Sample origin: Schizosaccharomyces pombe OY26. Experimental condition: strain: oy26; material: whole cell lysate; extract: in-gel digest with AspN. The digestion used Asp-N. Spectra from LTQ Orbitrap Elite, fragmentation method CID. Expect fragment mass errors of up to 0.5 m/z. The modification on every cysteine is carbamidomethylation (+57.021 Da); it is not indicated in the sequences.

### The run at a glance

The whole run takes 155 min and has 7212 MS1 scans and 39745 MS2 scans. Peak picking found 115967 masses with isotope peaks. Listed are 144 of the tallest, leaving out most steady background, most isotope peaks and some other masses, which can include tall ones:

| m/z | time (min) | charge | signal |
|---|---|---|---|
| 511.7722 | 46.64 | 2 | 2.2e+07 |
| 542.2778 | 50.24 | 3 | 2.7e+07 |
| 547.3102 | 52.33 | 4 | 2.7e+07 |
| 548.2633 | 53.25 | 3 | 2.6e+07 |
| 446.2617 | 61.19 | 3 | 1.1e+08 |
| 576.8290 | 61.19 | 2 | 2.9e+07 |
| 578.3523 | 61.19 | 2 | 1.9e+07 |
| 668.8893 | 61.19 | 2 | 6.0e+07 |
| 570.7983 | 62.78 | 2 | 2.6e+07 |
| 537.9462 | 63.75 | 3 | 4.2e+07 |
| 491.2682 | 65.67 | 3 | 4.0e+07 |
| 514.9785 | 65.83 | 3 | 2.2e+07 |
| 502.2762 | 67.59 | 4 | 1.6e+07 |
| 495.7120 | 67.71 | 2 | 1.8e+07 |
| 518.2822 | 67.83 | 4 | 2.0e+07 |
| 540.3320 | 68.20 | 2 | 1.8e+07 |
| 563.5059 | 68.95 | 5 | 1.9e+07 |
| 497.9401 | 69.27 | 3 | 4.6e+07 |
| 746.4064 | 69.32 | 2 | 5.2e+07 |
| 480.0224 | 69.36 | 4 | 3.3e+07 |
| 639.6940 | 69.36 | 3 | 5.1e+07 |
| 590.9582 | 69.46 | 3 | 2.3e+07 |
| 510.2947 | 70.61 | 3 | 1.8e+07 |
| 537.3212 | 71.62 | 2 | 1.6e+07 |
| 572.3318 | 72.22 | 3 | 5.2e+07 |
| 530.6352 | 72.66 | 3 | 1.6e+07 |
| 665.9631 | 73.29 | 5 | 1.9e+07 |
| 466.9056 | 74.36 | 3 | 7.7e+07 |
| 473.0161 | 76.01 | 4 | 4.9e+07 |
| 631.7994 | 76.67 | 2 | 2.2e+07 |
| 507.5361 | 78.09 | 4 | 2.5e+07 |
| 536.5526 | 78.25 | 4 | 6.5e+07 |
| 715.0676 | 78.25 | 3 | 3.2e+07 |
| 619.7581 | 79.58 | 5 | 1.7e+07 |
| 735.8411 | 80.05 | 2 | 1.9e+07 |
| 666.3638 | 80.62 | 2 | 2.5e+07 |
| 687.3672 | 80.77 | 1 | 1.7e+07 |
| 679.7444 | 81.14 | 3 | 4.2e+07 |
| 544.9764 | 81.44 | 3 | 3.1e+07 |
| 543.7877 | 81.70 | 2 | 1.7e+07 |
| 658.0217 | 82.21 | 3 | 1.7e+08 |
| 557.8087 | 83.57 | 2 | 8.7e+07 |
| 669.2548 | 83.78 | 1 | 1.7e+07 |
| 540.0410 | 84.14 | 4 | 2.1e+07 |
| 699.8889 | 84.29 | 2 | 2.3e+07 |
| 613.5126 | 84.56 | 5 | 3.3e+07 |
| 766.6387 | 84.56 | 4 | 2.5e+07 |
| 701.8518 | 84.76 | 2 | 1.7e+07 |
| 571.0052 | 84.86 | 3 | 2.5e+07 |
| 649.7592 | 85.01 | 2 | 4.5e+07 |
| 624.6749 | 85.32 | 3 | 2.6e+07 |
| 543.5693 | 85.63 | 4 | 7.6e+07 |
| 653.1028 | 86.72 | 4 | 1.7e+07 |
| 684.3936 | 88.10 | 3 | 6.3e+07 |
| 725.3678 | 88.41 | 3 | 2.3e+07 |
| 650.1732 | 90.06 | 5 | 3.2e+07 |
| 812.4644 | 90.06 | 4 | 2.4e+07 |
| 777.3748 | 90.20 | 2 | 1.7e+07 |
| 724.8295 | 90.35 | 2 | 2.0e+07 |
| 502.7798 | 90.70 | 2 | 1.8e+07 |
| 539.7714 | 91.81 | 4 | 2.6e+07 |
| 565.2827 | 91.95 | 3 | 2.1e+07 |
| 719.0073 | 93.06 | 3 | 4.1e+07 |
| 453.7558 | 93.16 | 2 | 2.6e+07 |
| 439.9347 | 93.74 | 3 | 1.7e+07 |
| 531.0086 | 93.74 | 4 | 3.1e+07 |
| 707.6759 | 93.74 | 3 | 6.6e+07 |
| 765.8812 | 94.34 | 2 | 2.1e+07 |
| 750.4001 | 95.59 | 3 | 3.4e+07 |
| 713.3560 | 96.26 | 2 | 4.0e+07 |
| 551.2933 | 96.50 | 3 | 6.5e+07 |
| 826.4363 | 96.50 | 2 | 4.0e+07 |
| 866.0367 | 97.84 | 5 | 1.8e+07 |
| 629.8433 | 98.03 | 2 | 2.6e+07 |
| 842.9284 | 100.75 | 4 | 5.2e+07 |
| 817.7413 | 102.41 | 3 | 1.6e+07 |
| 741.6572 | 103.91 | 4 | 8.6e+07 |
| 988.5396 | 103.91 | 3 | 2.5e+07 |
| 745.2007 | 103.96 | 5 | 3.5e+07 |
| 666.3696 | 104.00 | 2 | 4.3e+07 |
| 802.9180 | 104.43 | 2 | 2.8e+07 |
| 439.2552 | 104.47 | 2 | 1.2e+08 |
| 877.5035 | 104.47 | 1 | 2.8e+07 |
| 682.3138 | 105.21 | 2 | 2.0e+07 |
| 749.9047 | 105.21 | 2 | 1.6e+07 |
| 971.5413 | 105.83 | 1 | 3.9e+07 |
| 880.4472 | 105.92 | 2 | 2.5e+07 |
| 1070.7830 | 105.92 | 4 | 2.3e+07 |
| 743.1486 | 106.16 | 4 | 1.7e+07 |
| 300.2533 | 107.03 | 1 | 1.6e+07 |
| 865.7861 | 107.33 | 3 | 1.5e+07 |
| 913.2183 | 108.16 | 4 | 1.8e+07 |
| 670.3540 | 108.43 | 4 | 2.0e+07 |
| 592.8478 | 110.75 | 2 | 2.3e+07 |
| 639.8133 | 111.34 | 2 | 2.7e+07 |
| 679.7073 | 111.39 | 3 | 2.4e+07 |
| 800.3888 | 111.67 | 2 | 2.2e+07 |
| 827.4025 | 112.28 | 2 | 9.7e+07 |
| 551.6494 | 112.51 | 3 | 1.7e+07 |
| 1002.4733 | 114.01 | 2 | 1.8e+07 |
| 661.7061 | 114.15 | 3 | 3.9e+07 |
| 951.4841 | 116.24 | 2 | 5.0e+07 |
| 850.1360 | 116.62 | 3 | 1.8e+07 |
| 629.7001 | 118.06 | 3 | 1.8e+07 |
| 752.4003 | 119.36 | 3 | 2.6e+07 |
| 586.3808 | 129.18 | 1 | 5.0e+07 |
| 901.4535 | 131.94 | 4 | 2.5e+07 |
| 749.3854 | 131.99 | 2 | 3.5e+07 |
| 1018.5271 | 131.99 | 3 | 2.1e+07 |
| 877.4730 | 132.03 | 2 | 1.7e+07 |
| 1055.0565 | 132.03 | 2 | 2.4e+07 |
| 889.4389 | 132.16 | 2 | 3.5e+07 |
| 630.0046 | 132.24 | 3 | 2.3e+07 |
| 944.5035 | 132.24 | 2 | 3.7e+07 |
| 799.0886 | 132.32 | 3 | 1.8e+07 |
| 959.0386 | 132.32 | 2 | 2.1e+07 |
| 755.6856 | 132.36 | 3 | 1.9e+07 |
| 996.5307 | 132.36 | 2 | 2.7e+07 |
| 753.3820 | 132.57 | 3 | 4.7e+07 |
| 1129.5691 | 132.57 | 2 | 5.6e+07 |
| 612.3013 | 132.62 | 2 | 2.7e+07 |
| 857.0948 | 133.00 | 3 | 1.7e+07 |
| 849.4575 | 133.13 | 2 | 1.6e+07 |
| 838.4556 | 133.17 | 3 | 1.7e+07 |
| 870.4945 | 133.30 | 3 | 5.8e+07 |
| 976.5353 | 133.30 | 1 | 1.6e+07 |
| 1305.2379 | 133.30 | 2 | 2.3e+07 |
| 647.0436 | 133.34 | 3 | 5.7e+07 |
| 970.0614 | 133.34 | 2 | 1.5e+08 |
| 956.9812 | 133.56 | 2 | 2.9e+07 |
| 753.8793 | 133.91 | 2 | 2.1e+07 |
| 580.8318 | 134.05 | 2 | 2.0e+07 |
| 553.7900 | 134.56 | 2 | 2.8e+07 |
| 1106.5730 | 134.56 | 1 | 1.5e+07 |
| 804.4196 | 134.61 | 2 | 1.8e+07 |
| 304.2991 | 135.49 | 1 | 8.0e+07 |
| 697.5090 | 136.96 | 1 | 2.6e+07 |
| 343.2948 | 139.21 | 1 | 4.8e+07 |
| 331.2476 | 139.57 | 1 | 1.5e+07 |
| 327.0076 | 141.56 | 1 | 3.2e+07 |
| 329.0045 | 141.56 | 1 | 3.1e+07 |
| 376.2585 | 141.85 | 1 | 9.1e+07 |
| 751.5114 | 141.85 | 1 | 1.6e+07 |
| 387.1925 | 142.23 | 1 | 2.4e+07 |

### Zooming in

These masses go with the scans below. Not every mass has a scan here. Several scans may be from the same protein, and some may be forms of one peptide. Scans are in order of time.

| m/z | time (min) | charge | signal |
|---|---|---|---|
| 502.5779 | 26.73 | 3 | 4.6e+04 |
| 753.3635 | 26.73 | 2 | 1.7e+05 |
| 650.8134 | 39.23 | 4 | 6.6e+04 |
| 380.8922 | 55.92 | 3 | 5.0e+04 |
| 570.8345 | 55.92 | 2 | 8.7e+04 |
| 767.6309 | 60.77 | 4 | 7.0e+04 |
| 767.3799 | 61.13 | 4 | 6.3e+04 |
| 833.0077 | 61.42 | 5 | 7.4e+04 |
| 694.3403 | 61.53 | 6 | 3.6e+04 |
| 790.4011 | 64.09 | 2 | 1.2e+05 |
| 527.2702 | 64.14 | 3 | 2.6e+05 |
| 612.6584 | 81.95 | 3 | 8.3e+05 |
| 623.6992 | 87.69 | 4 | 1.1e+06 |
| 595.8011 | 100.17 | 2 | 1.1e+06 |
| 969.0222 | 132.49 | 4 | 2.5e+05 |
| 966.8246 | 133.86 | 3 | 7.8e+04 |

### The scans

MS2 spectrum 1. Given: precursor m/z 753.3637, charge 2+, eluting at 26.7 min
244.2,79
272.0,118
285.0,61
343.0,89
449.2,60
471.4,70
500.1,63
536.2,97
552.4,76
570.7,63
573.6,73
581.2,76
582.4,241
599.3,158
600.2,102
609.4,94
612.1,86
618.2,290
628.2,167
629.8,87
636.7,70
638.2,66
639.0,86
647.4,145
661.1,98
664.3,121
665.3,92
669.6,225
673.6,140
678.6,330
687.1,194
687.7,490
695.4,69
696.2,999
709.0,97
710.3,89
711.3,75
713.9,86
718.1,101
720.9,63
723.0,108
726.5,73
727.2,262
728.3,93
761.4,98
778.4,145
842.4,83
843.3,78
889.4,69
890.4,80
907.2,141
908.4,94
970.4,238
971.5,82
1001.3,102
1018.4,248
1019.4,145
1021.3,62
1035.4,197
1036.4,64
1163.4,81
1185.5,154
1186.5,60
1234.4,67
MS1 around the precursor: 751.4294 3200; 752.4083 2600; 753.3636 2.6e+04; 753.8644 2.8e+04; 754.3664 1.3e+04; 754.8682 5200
Top candidate: DGVAKQENKSGASTN
Match confidence: firm
Next best: -
Protein: Ran-specific GTPase-activating protein 1 (sbp1, Q09717)
Assignments:
449.2  y_5
536.2  y_6
664.3  y_7
778.4  y_8
907.2  y_9
1035.4  y_10
1163.4  y_11
1234.4  y_12
696.2  y_14^2
272.0  b_3
343.0  b_4
471.4  b_5
599.3  b_6
842.4  b_8
970.4  b_9
1185.5  b_12
636.7  b_13^2
687.7  b_14^2
889.4  y_9-18
890.4  y_9-17
1018.4  y_10-17
581.2  b_6-18
710.3  b_7-18
244.2  a_3
582.4  y_11^2 or b_6-17
908.4  y_9 13C
971.5  b_9 13C
1019.4  y_10-17 13C
1036.4  y_10 13C
1186.5  b_12 13C

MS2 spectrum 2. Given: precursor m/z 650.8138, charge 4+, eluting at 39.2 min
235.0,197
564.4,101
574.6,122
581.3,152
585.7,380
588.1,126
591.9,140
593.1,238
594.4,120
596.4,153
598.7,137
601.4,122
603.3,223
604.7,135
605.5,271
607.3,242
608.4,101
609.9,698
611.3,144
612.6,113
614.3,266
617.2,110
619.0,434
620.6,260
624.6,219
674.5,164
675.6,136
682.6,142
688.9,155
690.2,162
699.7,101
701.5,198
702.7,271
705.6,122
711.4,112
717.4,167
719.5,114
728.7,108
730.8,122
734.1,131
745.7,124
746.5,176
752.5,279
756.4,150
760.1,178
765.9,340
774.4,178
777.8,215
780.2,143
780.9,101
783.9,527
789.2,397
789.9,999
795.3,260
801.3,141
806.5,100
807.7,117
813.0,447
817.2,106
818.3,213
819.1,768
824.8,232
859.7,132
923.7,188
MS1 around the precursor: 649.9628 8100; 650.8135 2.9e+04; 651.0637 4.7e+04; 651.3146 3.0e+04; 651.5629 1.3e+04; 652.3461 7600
Top candidate: not identified

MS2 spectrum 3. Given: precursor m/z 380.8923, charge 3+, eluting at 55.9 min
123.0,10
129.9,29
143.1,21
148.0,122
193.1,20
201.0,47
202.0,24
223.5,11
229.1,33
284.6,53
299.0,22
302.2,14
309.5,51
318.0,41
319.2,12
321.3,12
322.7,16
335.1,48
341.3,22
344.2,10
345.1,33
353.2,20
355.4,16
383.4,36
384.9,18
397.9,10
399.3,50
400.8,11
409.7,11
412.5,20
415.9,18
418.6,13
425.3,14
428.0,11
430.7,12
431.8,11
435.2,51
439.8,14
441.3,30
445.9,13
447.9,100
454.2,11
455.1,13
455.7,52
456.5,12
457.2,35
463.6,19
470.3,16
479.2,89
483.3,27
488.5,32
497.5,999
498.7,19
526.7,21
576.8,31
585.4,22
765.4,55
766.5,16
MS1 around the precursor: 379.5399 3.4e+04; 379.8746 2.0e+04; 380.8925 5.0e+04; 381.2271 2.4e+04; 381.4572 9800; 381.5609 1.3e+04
Top candidate: DIKAKGALPVE
Match confidence: firm
Next best: -
Protein: NURS complex subunit pir2 (pir2, O94326)
Assignments:
148.0  y_1
457.2  y_4
585.4  y_6
399.3  b_8^2
497.5  b_10^2
129.9  y_1-18
201.0  a_2
447.9  b_9^2 or y_9-18^2

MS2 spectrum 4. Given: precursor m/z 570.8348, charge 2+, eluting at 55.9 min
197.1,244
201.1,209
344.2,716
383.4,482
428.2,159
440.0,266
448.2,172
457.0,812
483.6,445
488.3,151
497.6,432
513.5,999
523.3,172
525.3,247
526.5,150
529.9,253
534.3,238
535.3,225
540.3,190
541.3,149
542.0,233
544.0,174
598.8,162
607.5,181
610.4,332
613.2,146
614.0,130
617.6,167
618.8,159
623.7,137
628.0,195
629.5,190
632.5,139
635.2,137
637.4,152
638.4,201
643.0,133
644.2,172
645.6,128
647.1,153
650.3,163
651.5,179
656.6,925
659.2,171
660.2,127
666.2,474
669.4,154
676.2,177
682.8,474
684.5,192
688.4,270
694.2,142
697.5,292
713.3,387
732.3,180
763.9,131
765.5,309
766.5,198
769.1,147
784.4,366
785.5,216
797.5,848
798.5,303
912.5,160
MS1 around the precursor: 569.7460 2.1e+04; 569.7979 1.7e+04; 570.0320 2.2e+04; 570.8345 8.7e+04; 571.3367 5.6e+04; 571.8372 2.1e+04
Top candidate: DIKAKGALPVE
Match confidence: firm
Next best: -
Protein: NURS complex subunit pir2 (pir2, O94326)
Assignments:
344.2  y_3
713.3  y_7
784.4  y_8
912.5  y_9
457.0  y_9^2
513.5  y_10^2
428.2  b_4
684.5  b_7
797.5  b_8
201.1  a_2
785.5  y_8 13C
798.5  b_8 13C

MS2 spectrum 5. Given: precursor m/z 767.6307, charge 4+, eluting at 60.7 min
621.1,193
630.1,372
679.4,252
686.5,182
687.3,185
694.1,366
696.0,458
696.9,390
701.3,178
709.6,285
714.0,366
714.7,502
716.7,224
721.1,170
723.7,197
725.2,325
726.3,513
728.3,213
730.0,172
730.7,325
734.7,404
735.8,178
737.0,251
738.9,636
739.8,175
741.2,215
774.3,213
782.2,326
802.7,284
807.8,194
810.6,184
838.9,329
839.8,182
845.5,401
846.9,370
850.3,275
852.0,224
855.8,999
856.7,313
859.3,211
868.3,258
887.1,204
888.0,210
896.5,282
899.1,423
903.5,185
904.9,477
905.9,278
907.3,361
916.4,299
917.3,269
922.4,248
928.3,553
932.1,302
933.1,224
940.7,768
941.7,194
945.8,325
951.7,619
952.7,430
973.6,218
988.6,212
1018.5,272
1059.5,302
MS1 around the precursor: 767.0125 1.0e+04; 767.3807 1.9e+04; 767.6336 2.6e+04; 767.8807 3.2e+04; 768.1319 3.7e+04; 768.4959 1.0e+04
Top candidate: DVASKQTEEAKAVFGDGVAKQENKSGASTN isolated at M+1
Match confidence: firm
Next best: -
Protein: Ran-specific GTPase-activating protein 1 (sbp1, Q09717)
Assignments:
907.3  y_9
782.2  y_16^2
855.8  y_17^2
904.9  y_18^2
940.7  y_19^2
899.1  y_26^3
859.3  b_8
988.6  b_9
1059.5  b_10
679.4  b_13^2
838.9  b_16^2

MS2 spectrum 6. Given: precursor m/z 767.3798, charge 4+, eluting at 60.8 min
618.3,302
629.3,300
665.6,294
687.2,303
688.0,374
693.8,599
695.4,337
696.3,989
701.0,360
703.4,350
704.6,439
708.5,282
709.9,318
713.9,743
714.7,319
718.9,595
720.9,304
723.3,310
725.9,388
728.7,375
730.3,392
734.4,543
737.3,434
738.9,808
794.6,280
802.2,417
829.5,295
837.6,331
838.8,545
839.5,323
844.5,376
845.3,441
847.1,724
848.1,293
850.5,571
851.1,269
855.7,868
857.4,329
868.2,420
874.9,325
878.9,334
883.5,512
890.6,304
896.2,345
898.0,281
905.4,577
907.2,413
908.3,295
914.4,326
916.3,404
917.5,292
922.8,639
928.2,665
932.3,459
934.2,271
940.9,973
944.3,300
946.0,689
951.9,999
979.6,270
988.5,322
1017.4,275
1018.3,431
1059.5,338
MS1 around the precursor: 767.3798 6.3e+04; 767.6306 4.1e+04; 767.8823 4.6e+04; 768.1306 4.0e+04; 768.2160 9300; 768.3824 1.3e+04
Top candidate: DVASKQTEEAKAVFGDGVAKQENKSGASTN
Match confidence: good
Next best: -
Protein: Ran-specific GTPase-activating protein 1 (sbp1, Q09717)
Assignments:
907.2  y_9
855.7  y_17^2
629.3  b_6
988.5  b_9
1059.5  b_10
1017.4  y_10-18
908.3  y_9 13C

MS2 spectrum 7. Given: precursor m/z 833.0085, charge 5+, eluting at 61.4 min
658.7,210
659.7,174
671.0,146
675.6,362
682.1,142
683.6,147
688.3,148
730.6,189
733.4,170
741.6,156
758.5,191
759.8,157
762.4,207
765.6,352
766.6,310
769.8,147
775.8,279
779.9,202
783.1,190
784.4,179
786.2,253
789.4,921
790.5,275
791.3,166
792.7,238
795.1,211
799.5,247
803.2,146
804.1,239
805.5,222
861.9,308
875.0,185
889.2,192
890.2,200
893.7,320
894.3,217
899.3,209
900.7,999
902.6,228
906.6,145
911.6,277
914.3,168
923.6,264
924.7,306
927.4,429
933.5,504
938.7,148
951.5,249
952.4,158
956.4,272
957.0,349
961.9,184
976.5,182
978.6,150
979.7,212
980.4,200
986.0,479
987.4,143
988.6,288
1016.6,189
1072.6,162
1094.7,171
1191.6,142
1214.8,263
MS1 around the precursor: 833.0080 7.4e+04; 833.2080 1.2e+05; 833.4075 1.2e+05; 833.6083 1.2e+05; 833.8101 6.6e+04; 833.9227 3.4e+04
Top candidate: [Acetyl]-SAEQEKKTQGTTKEEQKSSFASEDVASKQTEEAKAVFG
Match confidence: good
Next best: -
Protein: Ran-specific GTPase-activating protein 1 (sbp1, Q09717)
Assignments:
951.5  y_9
1094.7  y_21^2
1072.6  b_9
923.6  b_16^2
789.4  b_21^3
861.9  b_23^3
952.4  y_9 13C

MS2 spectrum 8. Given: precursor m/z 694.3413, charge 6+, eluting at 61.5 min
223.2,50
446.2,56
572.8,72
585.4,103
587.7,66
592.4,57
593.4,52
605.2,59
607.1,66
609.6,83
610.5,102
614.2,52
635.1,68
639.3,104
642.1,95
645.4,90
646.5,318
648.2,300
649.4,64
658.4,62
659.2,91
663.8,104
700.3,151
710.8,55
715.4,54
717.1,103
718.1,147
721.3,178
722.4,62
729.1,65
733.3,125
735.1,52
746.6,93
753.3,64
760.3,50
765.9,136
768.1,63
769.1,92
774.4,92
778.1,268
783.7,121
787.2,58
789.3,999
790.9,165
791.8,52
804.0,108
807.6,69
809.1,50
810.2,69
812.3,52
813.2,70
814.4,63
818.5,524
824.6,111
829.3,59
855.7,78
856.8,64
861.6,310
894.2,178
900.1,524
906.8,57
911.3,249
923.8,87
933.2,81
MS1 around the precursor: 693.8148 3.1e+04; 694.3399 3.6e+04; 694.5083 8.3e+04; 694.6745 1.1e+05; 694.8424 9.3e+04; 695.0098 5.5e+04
The same neutral mass as scan 7, in a different charge state and at about the same time. The peaks in common include scan 7's b_16^2, b_21^3 and b_23^3.
Top candidate: [Acetyl]-SAEQEKKTQGTTKEEQKSSFASEDVASKQTEEAKAVFG
Match confidence: good
Next best: -
Protein: Ran-specific GTPase-activating protein 1 (sbp1, Q09717)
Assignments:
223.2  y_2
592.4  y_6
721.3  y_7
715.4  b_6
923.8  b_16^2
717.1  b_19^3
765.9  b_20^3
789.3  b_21^3
818.5  b_22^3
861.6  b_23^3
900.1  b_24^3
722.4  y_7 13C

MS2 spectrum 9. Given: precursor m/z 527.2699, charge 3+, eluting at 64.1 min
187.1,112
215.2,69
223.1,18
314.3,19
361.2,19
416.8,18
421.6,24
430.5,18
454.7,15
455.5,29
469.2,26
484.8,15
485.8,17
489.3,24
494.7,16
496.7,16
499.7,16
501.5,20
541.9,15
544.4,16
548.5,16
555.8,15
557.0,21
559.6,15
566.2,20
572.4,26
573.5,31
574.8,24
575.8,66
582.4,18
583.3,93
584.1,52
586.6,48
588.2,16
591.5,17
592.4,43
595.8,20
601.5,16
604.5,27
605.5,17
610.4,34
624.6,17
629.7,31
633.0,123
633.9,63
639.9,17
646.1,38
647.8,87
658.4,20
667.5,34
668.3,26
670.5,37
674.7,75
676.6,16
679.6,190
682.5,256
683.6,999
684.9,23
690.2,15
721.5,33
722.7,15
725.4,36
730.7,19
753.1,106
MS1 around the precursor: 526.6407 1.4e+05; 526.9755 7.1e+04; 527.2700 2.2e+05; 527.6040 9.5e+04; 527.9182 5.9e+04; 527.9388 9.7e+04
Top candidate: DVASKQTEEAKAVFG
Match confidence: firm
Next best: -
Protein: Ran-specific GTPase-activating protein 1 (sbp1, Q09717)
Assignments:
592.4  y_6
721.5  y_7
604.5  y_11^2
647.8  y_12^2
683.6  y_13^2
215.2  b_2
501.5  b_5
679.6  b_13^2
753.1  b_14^2
187.1  a_2

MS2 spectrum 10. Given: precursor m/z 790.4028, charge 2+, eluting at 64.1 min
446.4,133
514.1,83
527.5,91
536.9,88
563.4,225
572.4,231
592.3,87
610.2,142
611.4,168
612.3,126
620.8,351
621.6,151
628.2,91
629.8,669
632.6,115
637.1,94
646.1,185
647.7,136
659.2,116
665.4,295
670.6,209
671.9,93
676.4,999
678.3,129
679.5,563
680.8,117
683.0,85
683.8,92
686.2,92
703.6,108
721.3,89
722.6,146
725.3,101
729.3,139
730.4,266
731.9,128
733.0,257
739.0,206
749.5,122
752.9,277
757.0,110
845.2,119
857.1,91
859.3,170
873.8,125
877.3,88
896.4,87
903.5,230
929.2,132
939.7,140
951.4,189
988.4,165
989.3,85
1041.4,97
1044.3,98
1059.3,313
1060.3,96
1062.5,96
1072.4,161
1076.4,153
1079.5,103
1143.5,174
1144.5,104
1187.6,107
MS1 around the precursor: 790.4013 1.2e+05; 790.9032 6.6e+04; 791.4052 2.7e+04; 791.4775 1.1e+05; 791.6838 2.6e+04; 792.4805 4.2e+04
The same neutral mass as scan 9, in a different charge state and at about the same time. Recurring here: that scan's b_13^2, y_6 and y_7.
Top candidate: DVASKQTEEAKAVFG
Match confidence: firm
Next best: -
Protein: Ran-specific GTPase-activating protein 1 (sbp1, Q09717)
Assignments:
592.3  y_6
721.3  y_7
951.4  y_9
1079.5  y_10
733.0  y_14^2
859.3  b_8
988.4  b_9
1059.3  b_10
1187.6  b_11
629.8  b_12^2
679.5  b_13^2
1062.5  y_10-17
1041.4  b_10-18
989.3  b_9 13C
1060.3  b_10 13C

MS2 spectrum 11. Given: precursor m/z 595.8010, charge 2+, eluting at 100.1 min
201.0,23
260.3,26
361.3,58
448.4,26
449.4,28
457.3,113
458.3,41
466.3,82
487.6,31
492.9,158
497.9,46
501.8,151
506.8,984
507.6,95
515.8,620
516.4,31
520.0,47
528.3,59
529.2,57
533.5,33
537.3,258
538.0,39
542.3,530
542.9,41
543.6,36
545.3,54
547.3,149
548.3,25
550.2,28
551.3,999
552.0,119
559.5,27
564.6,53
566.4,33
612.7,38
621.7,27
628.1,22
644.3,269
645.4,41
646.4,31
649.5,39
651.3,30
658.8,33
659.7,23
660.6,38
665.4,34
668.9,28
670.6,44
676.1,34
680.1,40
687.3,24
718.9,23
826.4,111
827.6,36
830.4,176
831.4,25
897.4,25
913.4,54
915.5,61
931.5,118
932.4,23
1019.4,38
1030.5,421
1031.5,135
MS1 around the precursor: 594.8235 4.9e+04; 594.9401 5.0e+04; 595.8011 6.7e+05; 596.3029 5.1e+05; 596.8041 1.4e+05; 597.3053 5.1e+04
Top candidate: DRSWVWTVAA
Match confidence: firm
Next best: -
Protein: Ran-specific GTPase-activating protein 1 (sbp1, Q09717)
Assignments:
260.3  y_3
361.3  y_4
547.3  y_5
545.3  b_4
644.3  b_5
830.4  b_6
931.5  b_7
466.3  b_7^2
1030.5  b_8
515.8  b_8^2
551.3  b_9^2
528.3  b_4-17
913.4  b_7-18
457.3  b_7-18^2
506.8  b_8-18^2
542.3  b_9-18^2
548.3  y_5 13C
645.4  b_5 13C
831.4  b_6 13C
932.4  b_7 13C
1031.5  b_8 13C

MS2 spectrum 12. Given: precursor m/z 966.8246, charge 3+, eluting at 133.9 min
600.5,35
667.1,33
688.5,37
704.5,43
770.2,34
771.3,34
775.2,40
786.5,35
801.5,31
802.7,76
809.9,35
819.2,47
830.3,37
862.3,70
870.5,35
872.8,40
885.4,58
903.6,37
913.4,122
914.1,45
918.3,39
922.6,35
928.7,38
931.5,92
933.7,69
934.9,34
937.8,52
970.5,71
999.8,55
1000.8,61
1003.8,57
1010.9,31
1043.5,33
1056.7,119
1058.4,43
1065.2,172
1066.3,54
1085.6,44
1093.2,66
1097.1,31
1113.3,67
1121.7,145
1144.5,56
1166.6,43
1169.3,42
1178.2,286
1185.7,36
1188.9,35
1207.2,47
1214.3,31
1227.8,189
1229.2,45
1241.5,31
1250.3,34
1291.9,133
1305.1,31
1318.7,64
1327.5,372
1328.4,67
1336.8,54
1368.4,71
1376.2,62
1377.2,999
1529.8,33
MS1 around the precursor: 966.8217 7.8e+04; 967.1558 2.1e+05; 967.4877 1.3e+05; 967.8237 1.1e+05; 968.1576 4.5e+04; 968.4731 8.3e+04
Top candidate: DELEDLSEEDLQLKNDLELLVQAVQ
Match confidence: good
Next best: -
Assignments:
1241.5  y_11
931.5  b_8
1529.8  b_13
1065.2  b_18^2
1121.7  b_19^2
1178.2  b_20^2
1227.8  b_21^2
1291.9  b_22^2
913.4  b_8-18
1327.5  b_23^2 or y_23^2

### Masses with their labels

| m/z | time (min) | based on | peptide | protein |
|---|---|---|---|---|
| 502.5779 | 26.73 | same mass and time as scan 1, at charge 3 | DGVAKQENKSGASTN | sbp1 |
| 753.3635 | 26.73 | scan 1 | DGVAKQENKSGASTN | sbp1 |
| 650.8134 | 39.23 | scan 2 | unassigned | - |
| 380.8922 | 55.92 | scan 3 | DIKAKGALPVE | pir2 |
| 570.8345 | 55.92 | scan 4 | DIKAKGALPVE | pir2 |
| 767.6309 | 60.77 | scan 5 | DVASKQTEEAKAVFGDGVAKQENKSGASTN isolated at M+1 | sbp1 |
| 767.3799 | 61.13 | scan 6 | DVASKQTEEAKAVFGDGVAKQENKSGASTN | sbp1 |
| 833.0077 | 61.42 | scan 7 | [Acetyl]-SAEQEKKTQGTTKEEQKSSFASEDVASKQTEEAKAVFG | sbp1 |
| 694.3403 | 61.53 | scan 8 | [Acetyl]-SAEQEKKTQGTTKEEQKSSFASEDVASKQTEEAKAVFG | sbp1 |
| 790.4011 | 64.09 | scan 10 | DVASKQTEEAKAVFG | sbp1 |
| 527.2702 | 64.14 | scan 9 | DVASKQTEEAKAVFG | sbp1 |
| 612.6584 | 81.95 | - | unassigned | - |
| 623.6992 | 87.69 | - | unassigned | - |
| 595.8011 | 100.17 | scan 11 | DRSWVWTVAA | sbp1 |
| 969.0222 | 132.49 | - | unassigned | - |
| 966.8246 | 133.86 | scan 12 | DELEDLSEEDLQLKNDLELLVQAVQ | - |

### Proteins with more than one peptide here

- Scans 1, 5, 6, 7, 8, 9, 10 and 11: 5 peptides of Ran-specific GTPase-activating protein 1 (sbp1, Q09717). These scans cover residues 2-54 and 163-172 of its 215 residues.